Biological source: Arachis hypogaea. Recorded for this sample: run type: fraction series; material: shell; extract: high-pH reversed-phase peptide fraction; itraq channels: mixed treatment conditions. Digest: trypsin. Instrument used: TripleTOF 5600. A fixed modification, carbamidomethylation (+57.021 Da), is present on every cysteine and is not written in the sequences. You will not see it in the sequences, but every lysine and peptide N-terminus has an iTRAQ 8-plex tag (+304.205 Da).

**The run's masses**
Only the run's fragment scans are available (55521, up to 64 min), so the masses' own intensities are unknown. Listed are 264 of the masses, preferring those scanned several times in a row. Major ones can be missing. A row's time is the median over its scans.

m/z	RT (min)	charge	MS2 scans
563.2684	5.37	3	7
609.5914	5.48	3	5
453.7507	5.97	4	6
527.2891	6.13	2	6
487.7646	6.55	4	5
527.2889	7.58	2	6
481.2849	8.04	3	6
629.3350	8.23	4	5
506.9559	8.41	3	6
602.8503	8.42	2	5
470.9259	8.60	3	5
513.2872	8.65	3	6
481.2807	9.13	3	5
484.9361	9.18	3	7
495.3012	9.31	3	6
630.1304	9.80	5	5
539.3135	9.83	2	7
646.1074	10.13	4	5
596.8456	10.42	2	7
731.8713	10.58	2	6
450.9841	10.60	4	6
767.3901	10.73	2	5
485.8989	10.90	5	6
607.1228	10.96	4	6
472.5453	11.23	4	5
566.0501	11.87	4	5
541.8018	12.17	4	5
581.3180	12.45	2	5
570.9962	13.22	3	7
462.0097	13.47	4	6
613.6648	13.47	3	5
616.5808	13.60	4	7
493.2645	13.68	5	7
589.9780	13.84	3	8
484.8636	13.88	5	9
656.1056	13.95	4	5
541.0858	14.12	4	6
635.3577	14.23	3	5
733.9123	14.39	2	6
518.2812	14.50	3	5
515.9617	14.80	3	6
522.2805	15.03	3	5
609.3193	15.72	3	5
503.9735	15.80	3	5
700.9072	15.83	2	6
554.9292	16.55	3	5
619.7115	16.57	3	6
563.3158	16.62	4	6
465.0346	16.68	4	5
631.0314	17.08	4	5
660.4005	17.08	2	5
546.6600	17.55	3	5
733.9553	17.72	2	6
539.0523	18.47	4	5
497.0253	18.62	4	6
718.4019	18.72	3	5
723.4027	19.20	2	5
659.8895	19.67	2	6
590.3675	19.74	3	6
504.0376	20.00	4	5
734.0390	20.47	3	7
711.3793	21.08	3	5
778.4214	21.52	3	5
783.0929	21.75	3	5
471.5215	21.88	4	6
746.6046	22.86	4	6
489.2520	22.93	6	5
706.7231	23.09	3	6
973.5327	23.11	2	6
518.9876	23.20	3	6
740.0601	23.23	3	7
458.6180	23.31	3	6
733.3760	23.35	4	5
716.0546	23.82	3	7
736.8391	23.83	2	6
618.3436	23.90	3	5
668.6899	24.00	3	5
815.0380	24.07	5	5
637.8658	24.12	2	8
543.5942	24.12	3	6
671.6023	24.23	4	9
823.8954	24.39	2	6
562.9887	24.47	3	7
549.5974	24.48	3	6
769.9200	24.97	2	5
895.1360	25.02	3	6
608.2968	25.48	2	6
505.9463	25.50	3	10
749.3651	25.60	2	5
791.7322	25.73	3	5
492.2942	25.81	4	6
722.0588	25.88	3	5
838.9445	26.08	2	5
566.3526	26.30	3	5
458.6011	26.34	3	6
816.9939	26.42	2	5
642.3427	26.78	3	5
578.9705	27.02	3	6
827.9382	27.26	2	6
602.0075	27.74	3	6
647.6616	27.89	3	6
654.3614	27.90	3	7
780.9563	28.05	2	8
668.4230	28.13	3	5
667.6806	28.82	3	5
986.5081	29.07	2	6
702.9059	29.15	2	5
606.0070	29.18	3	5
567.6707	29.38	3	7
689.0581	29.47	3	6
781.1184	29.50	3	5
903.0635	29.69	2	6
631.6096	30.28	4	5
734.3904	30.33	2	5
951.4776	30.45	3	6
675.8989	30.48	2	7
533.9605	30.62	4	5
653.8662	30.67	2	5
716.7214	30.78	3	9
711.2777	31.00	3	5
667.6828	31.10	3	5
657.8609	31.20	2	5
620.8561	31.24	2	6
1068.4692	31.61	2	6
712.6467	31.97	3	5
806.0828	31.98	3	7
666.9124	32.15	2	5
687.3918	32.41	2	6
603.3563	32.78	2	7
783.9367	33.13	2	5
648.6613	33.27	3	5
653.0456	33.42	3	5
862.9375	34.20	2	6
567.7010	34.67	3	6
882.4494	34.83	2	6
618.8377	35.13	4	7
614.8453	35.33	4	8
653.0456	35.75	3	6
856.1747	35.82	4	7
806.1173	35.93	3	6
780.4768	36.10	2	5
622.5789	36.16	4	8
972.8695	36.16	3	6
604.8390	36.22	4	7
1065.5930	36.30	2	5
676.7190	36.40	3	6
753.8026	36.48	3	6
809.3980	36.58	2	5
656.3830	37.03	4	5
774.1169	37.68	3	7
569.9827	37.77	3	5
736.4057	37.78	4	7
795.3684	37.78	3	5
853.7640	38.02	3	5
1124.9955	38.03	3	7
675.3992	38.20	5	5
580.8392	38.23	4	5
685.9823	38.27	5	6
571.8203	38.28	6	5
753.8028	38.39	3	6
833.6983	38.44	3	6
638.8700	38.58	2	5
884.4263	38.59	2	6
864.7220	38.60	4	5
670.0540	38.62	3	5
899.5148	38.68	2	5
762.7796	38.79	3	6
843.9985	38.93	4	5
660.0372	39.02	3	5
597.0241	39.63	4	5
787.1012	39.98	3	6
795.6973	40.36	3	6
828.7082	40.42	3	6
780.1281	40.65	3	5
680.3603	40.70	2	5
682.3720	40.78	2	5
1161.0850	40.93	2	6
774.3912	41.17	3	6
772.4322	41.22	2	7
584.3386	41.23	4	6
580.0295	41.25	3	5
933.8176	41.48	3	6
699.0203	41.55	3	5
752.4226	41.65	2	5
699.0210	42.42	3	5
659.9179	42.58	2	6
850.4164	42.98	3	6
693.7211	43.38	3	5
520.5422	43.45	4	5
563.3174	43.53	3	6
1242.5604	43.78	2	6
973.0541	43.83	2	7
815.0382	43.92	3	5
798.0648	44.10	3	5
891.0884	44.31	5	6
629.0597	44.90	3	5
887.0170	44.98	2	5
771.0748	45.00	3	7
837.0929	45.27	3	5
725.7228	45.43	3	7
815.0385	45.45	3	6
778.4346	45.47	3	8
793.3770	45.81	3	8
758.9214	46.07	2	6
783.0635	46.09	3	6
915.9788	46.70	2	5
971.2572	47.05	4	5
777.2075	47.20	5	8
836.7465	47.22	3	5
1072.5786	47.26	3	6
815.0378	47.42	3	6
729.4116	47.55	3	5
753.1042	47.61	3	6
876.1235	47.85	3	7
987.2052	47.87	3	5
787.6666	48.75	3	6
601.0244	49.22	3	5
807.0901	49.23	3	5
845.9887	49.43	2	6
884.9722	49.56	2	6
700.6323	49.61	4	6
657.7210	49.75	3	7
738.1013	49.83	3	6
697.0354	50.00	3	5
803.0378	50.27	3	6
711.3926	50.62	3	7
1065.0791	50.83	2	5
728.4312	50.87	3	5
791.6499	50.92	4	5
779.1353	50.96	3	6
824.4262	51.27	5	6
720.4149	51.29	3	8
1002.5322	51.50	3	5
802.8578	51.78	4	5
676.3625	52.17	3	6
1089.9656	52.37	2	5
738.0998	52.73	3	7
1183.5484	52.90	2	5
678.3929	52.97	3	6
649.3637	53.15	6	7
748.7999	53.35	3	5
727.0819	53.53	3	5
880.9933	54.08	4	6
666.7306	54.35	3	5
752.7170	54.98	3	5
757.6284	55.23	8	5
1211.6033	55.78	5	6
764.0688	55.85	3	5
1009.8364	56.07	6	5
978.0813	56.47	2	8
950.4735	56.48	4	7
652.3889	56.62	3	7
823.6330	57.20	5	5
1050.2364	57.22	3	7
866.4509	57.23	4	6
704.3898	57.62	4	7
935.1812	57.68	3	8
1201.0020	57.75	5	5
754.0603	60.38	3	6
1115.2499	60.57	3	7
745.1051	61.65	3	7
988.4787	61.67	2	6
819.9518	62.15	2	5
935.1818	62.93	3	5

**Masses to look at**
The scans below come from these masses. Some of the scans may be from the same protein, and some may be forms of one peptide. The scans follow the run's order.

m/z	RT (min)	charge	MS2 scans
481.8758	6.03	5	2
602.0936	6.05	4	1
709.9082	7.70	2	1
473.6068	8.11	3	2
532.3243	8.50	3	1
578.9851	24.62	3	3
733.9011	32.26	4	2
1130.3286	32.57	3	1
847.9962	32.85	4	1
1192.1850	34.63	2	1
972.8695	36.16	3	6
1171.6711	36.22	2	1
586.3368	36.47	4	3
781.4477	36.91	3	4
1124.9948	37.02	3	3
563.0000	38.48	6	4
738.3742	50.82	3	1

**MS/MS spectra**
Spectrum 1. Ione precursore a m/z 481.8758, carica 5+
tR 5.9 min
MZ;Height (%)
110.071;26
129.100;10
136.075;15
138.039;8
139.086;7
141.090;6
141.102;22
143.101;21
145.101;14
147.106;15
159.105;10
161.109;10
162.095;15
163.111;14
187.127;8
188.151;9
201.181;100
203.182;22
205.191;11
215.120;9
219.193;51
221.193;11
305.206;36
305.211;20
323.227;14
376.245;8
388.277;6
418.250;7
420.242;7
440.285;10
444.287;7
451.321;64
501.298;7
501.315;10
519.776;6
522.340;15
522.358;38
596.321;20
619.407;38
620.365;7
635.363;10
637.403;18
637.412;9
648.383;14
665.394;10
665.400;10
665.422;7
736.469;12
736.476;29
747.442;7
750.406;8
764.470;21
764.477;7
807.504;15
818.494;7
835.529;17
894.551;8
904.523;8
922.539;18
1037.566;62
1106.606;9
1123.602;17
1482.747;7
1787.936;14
What each peak is: y1 451.32, y2 522.36, y3 619.41, b3 665.40, b4 764.47, b6 922.54, b7 1037.57, b11^3 596.32, b4-NH3 747.44, b6-H2O 904.52, a3 637.41, a4 736.48, int N[+0.9840]SK 635.36, cleaved tag 305.21
ID: RGFVASN[+0.9840]SKDDPAK, probability 90% or RGFVASNSKDDPAK via the M+1 peak, probability 5%
Deamidation and a 13C precursor both add about 1 Da.

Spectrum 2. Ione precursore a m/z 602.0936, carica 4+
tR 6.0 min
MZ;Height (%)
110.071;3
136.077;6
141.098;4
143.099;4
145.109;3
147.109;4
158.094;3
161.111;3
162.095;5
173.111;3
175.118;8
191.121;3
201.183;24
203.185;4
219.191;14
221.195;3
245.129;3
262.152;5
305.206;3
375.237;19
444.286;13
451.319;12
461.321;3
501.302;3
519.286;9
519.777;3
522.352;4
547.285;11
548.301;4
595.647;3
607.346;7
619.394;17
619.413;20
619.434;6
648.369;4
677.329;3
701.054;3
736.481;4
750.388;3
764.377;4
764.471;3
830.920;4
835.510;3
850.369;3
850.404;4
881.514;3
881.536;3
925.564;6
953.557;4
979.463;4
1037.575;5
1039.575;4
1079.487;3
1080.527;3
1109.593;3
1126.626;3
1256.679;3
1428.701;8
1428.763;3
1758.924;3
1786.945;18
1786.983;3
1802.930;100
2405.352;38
The same neutral mass as scan 1, at another charge and at about the same time. Recurring here: that scan's b4, b7, y1, y2 and y3.
What each peak is: y1 451.32, y2 522.35, y3 619.41, b1 461.32, b4 764.47, b5 835.51, b7 1037.58, b7^2 519.29, b11 1786.95, b2-NH3 501.30, b3-NH3 648.37, a4 736.48, precursor 2405.35
ID: RGFVASN[+0.9840]SKDDPAK, probability 98%

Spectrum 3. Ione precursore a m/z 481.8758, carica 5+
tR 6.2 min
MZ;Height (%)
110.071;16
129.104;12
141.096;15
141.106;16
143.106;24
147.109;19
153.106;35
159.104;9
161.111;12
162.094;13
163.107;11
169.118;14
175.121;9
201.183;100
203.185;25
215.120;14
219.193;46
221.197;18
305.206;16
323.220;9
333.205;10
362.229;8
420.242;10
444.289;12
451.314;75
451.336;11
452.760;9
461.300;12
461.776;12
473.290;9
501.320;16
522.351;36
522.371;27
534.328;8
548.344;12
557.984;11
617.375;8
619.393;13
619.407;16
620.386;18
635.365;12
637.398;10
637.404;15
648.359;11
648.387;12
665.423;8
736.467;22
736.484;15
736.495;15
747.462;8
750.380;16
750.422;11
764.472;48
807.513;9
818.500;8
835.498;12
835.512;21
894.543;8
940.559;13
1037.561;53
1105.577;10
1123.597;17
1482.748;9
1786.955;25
Same precursor as scan 1 and at about the same time. Recurring here: scan 1's b4, b7, y1, y2 and y3.
What each peak is: y1 451.31, y2 522.35, y3 619.41, b3^2 333.21, b4 764.47, b5 835.51, b6^2 461.78, b7 1037.56, b10^3 557.98, b11 1786.96, b3-NH3 648.39, b6-H2O^2 452.76, a3 637.40, a5 807.51, int N[+0.9840]SK 635.37
ID: RGFVASN[+0.9840]SKDDPAK, probability 95%

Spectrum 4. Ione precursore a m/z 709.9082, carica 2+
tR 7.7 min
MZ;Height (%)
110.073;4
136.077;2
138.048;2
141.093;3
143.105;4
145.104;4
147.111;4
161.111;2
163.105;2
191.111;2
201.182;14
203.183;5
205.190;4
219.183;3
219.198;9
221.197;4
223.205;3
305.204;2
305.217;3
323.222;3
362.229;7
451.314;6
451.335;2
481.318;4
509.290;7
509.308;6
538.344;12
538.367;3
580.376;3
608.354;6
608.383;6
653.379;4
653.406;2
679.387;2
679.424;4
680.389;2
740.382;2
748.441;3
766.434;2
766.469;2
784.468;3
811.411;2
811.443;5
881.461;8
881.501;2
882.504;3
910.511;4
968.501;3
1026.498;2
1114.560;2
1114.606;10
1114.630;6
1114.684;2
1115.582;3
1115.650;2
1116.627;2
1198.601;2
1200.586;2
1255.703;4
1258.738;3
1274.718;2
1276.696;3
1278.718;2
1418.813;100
What each peak is: y1 451.31, y2 538.34, y3 653.38, y5 811.44, y6 910.51, b1 362.23, b2 509.31, b5 766.43, b6 881.46, b7 968.50, b5-H2O 748.44, a3 580.38
ID: GFVASN[+0.9840]SK, probability 99%

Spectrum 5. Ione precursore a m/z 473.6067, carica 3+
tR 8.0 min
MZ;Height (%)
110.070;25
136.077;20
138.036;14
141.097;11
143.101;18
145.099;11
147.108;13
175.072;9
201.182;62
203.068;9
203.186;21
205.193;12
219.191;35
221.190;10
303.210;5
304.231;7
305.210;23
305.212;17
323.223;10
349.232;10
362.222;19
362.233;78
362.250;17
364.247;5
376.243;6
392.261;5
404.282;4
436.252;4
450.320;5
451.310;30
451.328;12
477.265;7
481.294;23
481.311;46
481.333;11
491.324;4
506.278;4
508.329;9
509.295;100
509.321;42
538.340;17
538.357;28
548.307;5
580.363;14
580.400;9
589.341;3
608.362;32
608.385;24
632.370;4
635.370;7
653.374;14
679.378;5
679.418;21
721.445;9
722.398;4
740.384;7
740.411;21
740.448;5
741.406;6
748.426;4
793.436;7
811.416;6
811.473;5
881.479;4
The same neutral mass as scan 4, in a different charge state and at about the same time. The peaks in common include scan 4's b1, b2, b6, y1, y2 and y3.
What each peak is: y1 451.31, y2 538.36, y3 653.37, y4 740.41, b1 362.23, b2 509.30, b3 608.36, b4 679.42, b6 881.48, y3-H2O 635.37, y4-H2O 722.40, y5-H2O 793.44, b5-H2O 748.43, a2 481.31, cleaved tag 305.21
ID: GFVASN[+0.9840]SK, probability 99%

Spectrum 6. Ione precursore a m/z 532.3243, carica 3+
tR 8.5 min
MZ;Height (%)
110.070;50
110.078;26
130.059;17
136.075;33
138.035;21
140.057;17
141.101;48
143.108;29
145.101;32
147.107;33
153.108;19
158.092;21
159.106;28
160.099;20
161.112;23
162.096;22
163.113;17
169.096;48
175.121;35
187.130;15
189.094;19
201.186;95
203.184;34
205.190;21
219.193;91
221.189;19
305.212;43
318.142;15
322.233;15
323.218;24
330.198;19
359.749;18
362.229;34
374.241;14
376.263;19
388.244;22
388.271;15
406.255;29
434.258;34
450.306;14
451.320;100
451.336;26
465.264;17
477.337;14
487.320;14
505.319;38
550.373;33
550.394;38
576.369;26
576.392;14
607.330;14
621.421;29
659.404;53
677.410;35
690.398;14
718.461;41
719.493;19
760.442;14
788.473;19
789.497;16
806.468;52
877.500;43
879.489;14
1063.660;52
What each peak is: y1 451.32, y2 550.39, y3 621.42, y4^2 359.75, b1 406.26, b2 505.32, b3 576.37, b4 677.41, b5 806.47, b6 877.50, b2-H2O 487.32, b4-H2O 659.40, a2 477.34, cleaved tag 305.21
ID: TVATEAPAVK, probability 99%

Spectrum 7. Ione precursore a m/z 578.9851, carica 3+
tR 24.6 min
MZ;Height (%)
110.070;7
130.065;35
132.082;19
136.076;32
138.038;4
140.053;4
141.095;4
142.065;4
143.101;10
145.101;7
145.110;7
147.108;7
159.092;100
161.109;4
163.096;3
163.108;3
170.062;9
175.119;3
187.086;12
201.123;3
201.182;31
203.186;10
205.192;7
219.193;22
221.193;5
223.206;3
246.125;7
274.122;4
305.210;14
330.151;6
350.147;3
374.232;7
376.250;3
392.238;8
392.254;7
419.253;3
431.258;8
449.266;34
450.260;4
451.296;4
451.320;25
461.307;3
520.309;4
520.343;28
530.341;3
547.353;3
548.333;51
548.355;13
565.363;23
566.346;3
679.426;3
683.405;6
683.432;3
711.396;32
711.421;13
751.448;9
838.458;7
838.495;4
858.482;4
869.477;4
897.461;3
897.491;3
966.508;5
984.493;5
What each peak is: y1 451.32, y2 565.36, y3 751.45, y4 838.46, b1 392.24, b2 449.27, b3 548.33, b4 711.40, b5 897.49, b6 984.49, y2-H2O 547.35, b2-H2O 431.26, b6-H2O 966.51, a3 520.34, a4 683.41, a5 869.48, int YW 350.15, Imm-Y 136.08, Imm-W 159.09, cleaved tag 305.21
ID: SGVYWSWNK, probability 99%

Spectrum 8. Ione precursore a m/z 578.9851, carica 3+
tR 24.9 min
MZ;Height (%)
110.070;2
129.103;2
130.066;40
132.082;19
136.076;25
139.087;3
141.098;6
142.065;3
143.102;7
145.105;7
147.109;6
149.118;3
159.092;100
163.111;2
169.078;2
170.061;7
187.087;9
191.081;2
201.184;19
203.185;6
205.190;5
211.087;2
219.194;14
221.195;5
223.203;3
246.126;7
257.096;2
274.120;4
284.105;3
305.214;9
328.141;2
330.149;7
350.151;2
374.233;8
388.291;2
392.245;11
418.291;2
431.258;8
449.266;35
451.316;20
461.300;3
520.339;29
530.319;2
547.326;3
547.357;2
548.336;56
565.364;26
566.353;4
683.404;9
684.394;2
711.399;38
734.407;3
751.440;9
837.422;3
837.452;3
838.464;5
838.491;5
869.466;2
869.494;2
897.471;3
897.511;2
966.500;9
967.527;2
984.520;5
Same precursor as scan 7 and at about the same time. Shared peaks include that scan's b2, b3, b4, b5, y1, y2, y3 and y4.
What each peak is: y1 451.32, y2 565.36, y3 751.44, y4 838.46, b1 392.25, b2 449.27, b3 548.34, b4 711.40, b5 897.47, b6 984.52, y3-NH3 734.41, b2-H2O 431.26, b3-H2O 530.32, b6-H2O 966.50, a3 520.34, a4 683.40, int WS-CO 246.13, int WS 274.12, int YW 350.15, Imm-Y 136.08, Imm-W 159.09, cleaved tag 305.21
ID: SGVYWSWNK, probability 99%

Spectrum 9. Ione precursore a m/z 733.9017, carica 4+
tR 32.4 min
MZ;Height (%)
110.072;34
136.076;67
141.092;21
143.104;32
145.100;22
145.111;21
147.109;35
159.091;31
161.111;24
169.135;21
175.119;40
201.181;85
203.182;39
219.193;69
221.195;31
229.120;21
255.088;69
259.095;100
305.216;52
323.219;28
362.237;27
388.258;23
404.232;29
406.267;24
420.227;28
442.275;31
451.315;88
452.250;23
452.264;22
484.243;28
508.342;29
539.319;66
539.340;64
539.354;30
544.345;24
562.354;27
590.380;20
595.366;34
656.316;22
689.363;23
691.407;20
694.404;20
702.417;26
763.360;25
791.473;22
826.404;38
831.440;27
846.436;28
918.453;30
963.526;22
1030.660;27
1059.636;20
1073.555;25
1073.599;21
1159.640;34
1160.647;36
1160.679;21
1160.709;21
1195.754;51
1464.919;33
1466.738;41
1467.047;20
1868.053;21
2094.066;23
What each peak is: y1 175.12, y4 442.28, y5 539.34, y7 831.44, y8 918.45, b1 452.25, b5 1195.75, b11 1868.05, Imm-Y 136.08, cleaved tag 305.22
ID: M[+15.9949]IPTKPM[+15.9949]VVETFSEYPPLGR, probability 90%

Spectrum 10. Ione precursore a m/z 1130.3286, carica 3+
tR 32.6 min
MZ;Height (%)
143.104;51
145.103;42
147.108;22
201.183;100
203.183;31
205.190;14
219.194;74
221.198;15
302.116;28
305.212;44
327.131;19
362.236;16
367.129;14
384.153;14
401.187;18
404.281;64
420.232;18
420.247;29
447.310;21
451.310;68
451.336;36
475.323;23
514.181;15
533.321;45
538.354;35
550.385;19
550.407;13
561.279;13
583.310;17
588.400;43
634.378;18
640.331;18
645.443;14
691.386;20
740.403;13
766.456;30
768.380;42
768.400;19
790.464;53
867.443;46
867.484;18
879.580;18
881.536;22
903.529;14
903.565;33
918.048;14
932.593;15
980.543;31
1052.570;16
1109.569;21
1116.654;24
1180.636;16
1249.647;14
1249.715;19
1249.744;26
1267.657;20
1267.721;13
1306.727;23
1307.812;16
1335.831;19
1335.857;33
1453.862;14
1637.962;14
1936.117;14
What each peak is: y1 451.31, y2 550.39, y5 881.54, y9 1249.74, y10 1306.73, b1 404.28, b2 533.32, b3 634.38, b4 691.39, b5 790.46, b6 903.53, b7 1335.86, b12^2 918.05, b13 1936.12, int PGM[+15.9949] 302.12, int PGM[+15.9949]V 401.19, cleaved tag 305.21
ID: VETGVLKPGM[+15.9949]VVTFGPTGLTTEVK, probability 98%

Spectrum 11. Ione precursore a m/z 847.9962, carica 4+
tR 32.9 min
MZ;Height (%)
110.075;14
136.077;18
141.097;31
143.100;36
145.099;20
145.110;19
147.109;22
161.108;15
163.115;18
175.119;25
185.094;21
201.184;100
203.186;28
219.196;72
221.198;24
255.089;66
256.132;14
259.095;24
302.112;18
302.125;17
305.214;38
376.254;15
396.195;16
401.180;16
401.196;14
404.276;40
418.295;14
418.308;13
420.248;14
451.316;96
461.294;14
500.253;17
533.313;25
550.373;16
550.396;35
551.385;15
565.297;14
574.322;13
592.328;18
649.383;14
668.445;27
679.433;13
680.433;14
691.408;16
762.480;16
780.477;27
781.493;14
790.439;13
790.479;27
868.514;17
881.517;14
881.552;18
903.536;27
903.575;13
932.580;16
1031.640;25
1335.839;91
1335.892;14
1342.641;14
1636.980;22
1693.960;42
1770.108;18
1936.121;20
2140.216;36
The same neutral mass as scan 10, at another charge and at about the same time. Shared peaks include scan 10's b1, b2, b6, b7, b13, y1, y2 and y5.
What each peak is: y1 451.32, y2 550.40, y3 679.43, y4 780.48, y5 881.52, b1 404.28, b2 533.31, b6 903.54, b7 1335.84, b10 1636.98, b11^2 868.51, b13 1936.12, b15 2140.22, y4-H2O 762.48, int PGM[+15.9949]VV 500.25, cleaved tag 305.21
ID: VETGVLKPGM[+15.9949]VVTFGPTGLTTEVK, probability 95%

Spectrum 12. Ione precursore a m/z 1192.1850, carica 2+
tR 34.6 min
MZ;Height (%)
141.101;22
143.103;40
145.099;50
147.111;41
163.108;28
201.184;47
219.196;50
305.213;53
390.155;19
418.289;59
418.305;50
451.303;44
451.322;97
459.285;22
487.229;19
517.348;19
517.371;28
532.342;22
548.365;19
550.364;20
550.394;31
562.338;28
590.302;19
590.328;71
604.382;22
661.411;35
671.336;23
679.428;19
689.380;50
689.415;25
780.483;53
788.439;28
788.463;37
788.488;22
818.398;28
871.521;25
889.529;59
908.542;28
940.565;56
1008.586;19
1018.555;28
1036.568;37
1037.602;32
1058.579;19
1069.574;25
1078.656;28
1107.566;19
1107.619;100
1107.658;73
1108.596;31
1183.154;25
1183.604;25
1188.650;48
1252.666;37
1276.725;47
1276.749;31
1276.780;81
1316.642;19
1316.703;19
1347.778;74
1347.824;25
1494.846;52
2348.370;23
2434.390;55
What each peak is: y1 451.32, y2 550.39, y3 679.43, y4 780.48, y5 908.54, y7 1078.66, y9 1276.75, y10 1347.78, y11 1494.85, b2 459.29, b3 590.33, b5 788.46, b6 889.53, b7 1036.57, b8 1107.62, y3-H2O 661.41, b7-H2O 1018.56, a3 562.34, a7 1008.59, precursor-H2O^2 1183.15, cleaved tag 305.21
ID: PGMVVTFAPTGLQTEVK, probability 99%

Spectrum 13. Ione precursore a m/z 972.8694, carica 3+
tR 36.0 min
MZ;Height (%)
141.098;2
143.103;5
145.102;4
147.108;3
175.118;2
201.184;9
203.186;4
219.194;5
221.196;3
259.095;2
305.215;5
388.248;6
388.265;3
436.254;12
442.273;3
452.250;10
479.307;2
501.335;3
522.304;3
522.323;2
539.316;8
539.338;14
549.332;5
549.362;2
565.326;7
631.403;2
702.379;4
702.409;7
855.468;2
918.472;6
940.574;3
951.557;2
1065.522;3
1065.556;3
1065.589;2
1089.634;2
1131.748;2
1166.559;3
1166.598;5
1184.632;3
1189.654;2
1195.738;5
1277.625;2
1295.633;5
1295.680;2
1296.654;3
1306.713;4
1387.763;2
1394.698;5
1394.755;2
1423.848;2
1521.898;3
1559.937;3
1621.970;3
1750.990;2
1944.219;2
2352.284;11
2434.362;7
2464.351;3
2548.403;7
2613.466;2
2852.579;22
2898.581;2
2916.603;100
Relative to scan 9, this peptide measures about 15.99 Da lighter. Recurring here: scan 9's b1, b5, y1, y4, y5 and y8.
What each peak is: y1 175.12, y4 442.27, y5 539.34, y8 918.47, y9 1065.52, y10 1166.60, y11 1295.63, y12 1394.70, y18 2352.28, b1 452.25, b2 565.33, b5 1195.74, b7 1423.85, b9 1621.97, b10 1750.99, b15^2 1189.65, y5-NH3 522.30, y11-H2O 1277.63, b2-CH4SO 501.34, precursor 2916.60, cleaved tag 305.22
ID: M[+15.9949]IPTKPMVVETFSEYPPLGR, probability 80% or MIPTKPM[+15.9949]VVETFSEYPPLGR, probability 15%
The peaks do not settle the modification site.

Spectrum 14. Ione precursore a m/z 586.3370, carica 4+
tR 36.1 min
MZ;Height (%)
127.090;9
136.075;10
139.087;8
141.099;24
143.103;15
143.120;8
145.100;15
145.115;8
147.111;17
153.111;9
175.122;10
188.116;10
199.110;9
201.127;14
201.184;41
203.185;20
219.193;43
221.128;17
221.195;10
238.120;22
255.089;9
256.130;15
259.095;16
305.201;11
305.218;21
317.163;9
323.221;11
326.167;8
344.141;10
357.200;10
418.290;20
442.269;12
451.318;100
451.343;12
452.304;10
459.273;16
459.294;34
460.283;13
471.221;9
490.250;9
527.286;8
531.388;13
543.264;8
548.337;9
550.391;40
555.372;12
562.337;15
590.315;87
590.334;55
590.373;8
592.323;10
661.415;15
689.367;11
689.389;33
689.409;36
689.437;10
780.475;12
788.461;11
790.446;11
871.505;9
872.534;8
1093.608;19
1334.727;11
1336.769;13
Relative to scan 11, this peptide measures about 1046.64 Da lighter. Shared peaks include that scan's y1, y2 and y4. Shifted by that mass: scan 11's b10 to 590.33 (b3 here).
What each peak is: y1 451.32, y2 550.39, y4 780.48, b2 459.29, b3 590.33, b4 689.39, b5 788.46, b8 1093.61, y3-H2O 661.42, b6-H2O 871.51, a3 562.34, int GPT-H2O 238.12, int GPT 256.13
ID: PGMVVTFGPTGLTTEVK, probability 99%

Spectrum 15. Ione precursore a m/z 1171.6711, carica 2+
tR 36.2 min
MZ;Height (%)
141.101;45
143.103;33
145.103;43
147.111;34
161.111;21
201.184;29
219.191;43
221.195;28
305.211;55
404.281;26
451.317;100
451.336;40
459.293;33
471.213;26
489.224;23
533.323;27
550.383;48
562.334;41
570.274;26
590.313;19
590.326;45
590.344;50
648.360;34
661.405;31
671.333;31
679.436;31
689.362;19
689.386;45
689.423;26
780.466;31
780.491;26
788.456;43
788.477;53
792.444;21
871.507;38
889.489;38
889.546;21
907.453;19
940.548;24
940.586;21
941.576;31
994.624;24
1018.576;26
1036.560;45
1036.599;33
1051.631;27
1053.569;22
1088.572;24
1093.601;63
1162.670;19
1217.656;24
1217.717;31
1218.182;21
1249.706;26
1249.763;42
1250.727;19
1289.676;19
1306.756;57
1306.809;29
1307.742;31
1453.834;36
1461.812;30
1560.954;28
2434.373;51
Same neutral mass as scan 14, at another charge and at about the same time. Recurring here: scan 14's b2, b3, b4, b5, b8, y1, y2 and y4.
What each peak is: y1 451.32, y2 550.38, y3 679.44, y4 780.47, y6 994.62, y7 1051.63, y9 1249.71, y10 1306.76, y11 1453.83, b2 459.29, b3 590.33, b4 689.39, b5 788.46, b7 1036.60, b8 1093.60, b12 1461.81, b6-H2O 871.51, b7-H2O 1018.58, a3 562.33, a4 661.41, precursor-H2O^2 1162.67, cleaved tag 305.21
ID: PGMVVTFGPTGLTTEVK, probability 99%

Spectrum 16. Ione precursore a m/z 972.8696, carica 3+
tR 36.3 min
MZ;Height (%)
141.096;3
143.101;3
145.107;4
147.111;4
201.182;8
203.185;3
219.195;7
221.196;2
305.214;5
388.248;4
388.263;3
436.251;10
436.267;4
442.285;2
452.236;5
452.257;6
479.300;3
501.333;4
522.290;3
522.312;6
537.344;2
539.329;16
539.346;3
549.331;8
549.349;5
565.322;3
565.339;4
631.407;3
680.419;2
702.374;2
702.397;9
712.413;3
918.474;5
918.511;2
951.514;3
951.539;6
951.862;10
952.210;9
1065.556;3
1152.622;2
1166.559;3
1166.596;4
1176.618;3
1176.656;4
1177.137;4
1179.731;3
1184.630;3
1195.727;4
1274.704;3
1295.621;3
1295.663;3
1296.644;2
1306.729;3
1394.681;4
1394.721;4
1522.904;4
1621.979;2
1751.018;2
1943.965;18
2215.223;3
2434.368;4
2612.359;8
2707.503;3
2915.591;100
Against scan 9, this peptide measures about 15.99 Da lighter. Shared peaks include that scan's y4, y5 and y8. Shifted by that mass: scan 9's b1 to 436.25.
What each peak is: y4 442.29, y5 539.33, y6 702.40, y8 918.47, y9 1065.56, y10 1166.60, y11 1295.62, y12 1394.68, y18^2 1184.63, b1 436.25, b2 549.33, b5 1179.73, b7^2 712.41, b8 1522.90, b9 1621.98, b10 1751.02, b14 2215.22, y5-NH3 522.31, precursor-CH4SO^3 951.54, cleaved tag 305.21
ID: MIPTKPM[+15.9949]VVETFSEYPPLGR, probability 65% or M[+15.9949]IPTKPMVVETFSEYPPLGR, probability 35%
The peaks do not settle the modification site.

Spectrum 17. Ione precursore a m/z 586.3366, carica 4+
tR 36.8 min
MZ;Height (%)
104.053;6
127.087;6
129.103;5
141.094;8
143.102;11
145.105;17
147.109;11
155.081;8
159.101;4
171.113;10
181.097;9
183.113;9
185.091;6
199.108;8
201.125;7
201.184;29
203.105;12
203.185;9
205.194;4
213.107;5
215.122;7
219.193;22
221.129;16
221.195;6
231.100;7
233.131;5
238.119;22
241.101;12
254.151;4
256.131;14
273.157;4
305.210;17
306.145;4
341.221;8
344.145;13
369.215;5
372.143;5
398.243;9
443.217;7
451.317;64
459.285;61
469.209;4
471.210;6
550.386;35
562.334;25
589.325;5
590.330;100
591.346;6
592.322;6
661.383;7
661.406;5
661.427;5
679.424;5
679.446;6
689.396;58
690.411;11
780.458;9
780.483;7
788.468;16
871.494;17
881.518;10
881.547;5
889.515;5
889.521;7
The same precursor as scan 14. Shared peaks include scan 14's b2, b3, b4, b5, y1, y2 and y4.
What each peak is: y1 451.32, y2 550.39, y3 679.42, y4 780.48, y5 881.52, b2 459.29, b3 590.33, b4 689.40, b5 788.47, b6 889.52, y3-H2O 661.43, b6-H2O 871.49, a3 562.33, a4 661.41, int GP-CO 127.09, int GP 155.08, int GL 171.11, int PT-H2O 181.10, int VT-H2O 183.11, int TT-H2O 185.09, int PT 199.11, int VT 201.13, int TT 203.11, int TE 231.10, int GPT-H2O 238.12, int GPT 256.13, int TFG 306.15, int PTGL 369.22, Imm-M 104.05, cleaved tag 305.21
ID: PGMVVTFGPTGLTTEVK, probability 99%

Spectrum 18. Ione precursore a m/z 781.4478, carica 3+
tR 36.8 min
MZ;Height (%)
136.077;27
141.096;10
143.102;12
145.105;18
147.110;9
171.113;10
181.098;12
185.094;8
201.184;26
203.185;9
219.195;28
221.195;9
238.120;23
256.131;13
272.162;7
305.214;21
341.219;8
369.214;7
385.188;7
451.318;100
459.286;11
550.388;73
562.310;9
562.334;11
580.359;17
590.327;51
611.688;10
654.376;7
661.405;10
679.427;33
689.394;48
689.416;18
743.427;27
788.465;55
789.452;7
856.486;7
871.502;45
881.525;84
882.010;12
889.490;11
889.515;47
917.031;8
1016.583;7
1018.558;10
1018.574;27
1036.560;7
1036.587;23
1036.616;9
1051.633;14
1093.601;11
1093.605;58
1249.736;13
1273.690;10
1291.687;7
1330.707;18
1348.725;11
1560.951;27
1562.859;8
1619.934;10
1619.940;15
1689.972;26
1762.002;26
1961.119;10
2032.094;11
Same neutral mass as scan 14, at another charge. Shared peaks include that scan's b2, b3, b4, b5, b8, y1 and y2.
What each peak is: y1 451.32, y2 550.39, y3 679.43, y5 881.53, y7 1051.63, y9 1249.74, b2 459.29, b3 590.33, b4 689.39, b5 788.47, b6 889.52, b7 1036.59, b8 1093.60, b10 1291.69, b11 1348.73, b13 1562.86, b6-H2O 871.50, b7-H2O 1018.57, b10-H2O 1273.69, b11-H2O 1330.71, a3 562.33, a4 661.41, int GL 171.11, int GPT-H2O 238.12, int GPT 256.13, int TGL 272.16, int PTGL 369.21, cleaved tag 305.21
ID: PGMVVTFGPTGLTTEVK, probability 99%

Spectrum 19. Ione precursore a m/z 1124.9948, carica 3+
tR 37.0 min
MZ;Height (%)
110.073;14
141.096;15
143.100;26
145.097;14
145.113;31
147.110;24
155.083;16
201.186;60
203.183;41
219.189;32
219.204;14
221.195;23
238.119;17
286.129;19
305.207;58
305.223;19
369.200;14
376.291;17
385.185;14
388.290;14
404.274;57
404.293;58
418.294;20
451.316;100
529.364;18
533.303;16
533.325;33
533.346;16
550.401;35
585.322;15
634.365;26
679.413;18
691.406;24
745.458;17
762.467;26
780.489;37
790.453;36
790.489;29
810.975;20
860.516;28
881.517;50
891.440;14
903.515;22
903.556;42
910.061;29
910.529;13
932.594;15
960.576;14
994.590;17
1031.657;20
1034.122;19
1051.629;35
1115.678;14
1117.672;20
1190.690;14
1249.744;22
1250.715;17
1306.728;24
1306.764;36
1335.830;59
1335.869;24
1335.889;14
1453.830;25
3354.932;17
Compared with scan 11, this peptide measures about 15.99 Da lighter. The peaks in common include scan 11's b1, b2, b6, b7, y1, y4 and y5. Moved by the same mass, divided by the ion's charge: scan 11's b11^2 to 860.52.
What each peak is: y1 451.32, y4 780.49, y5 881.52, y6 994.59, y7 1051.63, y9 1249.74, y10 1306.76, y11 1453.83, b1 404.27, b2 533.33, b3 634.37, b4 691.41, b5 790.45, b6 903.56, b7 1335.83, b9^2 745.46, b10^2 810.98, b11^2 860.52, b12^2 910.06, b13^2 960.58, b14^2 1034.12, y4-H2O 762.47, a1 376.29, int PG 155.08
ID: VETGVLKPGMVVTFGPTGLTTEVK, probability 99%

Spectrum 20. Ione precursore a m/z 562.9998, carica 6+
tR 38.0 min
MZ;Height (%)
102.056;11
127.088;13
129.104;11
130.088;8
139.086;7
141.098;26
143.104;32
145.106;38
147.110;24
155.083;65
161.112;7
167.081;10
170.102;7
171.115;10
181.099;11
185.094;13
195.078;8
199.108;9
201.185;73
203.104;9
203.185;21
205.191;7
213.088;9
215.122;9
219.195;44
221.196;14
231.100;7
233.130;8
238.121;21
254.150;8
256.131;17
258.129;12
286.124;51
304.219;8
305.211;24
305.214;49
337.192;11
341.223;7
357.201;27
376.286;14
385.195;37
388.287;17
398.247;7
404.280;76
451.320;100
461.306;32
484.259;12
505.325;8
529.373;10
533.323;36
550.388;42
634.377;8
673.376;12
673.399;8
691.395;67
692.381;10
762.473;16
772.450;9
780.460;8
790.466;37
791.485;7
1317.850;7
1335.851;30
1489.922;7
Same neutral mass as scan 19, at another charge. Shared peaks include that scan's b1, b2, b3, b4, b5, b7 and y1.
What each peak is: y1 451.32, y2 550.39, b1 404.28, b2 533.32, b3 634.38, b4 691.40, b5 790.47, b7 1335.85, b9 1489.92, y4-H2O 762.47, b5-H2O 772.45, b7-H2O 1317.85, a1 376.29, a2 505.33, int GPT-H2O 238.12, int GPT 256.13, int PGM 286.12, int PGMV 385.20, int PGMVV 484.26, Imm-E 102.06, cleaved tag 305.21
ID: VETGVLKPGMVVTFGPTGLTTEVK, probability 90%

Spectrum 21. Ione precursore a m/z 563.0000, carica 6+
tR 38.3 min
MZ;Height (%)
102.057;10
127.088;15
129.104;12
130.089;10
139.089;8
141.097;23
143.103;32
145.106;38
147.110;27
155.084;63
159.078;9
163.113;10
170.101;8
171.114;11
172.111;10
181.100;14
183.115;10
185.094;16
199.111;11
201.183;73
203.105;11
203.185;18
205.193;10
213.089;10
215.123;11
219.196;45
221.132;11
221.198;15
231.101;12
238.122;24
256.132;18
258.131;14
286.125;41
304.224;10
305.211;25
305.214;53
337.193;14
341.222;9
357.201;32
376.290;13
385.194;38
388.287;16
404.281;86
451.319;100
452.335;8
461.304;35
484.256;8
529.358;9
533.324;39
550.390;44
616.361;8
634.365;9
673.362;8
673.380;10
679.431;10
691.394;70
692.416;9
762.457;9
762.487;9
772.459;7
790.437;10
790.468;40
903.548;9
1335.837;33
The same precursor as scan 20 and at about the same time. Recurring here: scan 20's b1, b2, b4, b5, b7, y1 and y2.
What each peak is: y1 451.32, y2 550.39, y3 679.43, b1 404.28, b2 533.32, b4 691.39, b5 790.47, b6 903.55, b7 1335.84, b3-H2O 616.36, b4-H2O 673.38, b5-H2O 772.46, a1 376.29, int PGM 286.13, int PGMV 385.19, int PGMVV 484.26, Imm-E 102.06, cleaved tag 305.21
ID: VETGVLKPGMVVTFGPTGLTTEVK, probability 90%

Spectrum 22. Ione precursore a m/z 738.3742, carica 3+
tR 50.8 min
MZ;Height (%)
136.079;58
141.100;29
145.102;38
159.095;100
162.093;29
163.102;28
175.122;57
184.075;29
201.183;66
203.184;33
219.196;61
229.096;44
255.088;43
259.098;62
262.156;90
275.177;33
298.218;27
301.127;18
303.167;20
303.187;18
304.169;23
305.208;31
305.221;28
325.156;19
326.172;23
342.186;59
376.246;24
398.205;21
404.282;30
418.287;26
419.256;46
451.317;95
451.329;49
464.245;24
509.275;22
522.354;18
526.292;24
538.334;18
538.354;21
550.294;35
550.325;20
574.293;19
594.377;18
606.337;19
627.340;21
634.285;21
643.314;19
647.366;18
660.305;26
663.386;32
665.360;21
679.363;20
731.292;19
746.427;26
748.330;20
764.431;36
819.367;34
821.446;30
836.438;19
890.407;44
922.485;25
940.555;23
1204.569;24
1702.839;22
What each peak is: y11 1204.57, b1 419.26, b2 550.29, b3 663.39, b4 764.43, b5 821.45, b6 922.49, b4-H2O 746.43
ID: NMITGTSQADCAVLIIDS, probability 80% or none of these, probability 20%

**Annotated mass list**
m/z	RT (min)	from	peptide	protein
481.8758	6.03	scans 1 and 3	RGFVASN[+0.9840]SKDDPAK	Elongation factor 1-alpha (A0A445BD10)
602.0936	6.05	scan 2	RGFVASN[+0.9840]SKDDPAK	Elongation factor 1-alpha (A0A445BD10)
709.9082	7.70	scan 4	GFVASN[+0.9840]SK	Elongation factor 1-alpha (A0A445BD10)
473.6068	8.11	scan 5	GFVASN[+0.9840]SK	Elongation factor 1-alpha (A0A445BD10)
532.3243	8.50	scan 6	TVATEAPAVK	NADPH-protochlorophyllide oxidoreductase (A0A445DYV9)
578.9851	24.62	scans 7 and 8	SGVYWSWNK	NADPH-protochlorophyllide oxidoreductase (A0A445DYV9)
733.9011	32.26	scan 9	M[+15.9949]IPTKPM[+15.9949]VVETFSEYPPLGR	Elongation factor 1-alpha (A0A445BD10)
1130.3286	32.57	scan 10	VETGVLKPGM[+15.9949]VVTFGPTGLTTEVK	Elongation factor 1-alpha (A0A445BD10)
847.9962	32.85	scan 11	VETGVLKPGM[+15.9949]VVTFGPTGLTTEVK	Elongation factor 1-alpha (A0A445BD10)
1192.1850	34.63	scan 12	PGMVVTFAPTGLQTEVK	a variant or close relative of Elongation factor 1-alpha (A0A445BD10)
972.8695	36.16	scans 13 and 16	M[+15.9949]IPTKPMVVETFSEYPPLGR (site uncertain)	Elongation factor 1-alpha (A0A445BD10)
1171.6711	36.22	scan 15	PGMVVTFGPTGLTTEVK	Elongation factor 1-alpha (A0A445BD10)
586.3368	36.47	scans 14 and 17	PGMVVTFGPTGLTTEVK	Elongation factor 1-alpha (A0A445BD10)
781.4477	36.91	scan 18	PGMVVTFGPTGLTTEVK	Elongation factor 1-alpha (A0A445BD10)
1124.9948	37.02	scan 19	VETGVLKPGMVVTFGPTGLTTEVK	Elongation factor 1-alpha (A0A445BD10)
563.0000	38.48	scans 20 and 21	VETGVLKPGMVVTFGPTGLTTEVK	Elongation factor 1-alpha (A0A445BD10)
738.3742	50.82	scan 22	NMITGTSQADCAVLIIDS (uncertain)	Elongation factor 1-alpha (A0A445BD10), if the peptide is right

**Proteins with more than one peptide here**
- Scans 1, 2, 3, 4, 5, 9, 10, 11, 12, 13, 14, 15, 16, 17, 18, 19, 20 and 21: 6 peptides of Elongation factor 1-alpha (Ahy_A09g041498, A0A445BD10) or of its close relatives. Scan 22 may belong here too.
- Scans 6, 7 and 8: 2 peptides of NADPH-protochlorophyllide oxidoreductase (Ahy_A03g014818, A0A445DYV9). These scans cover residues 65-74 and 366-374 of its 407 residues.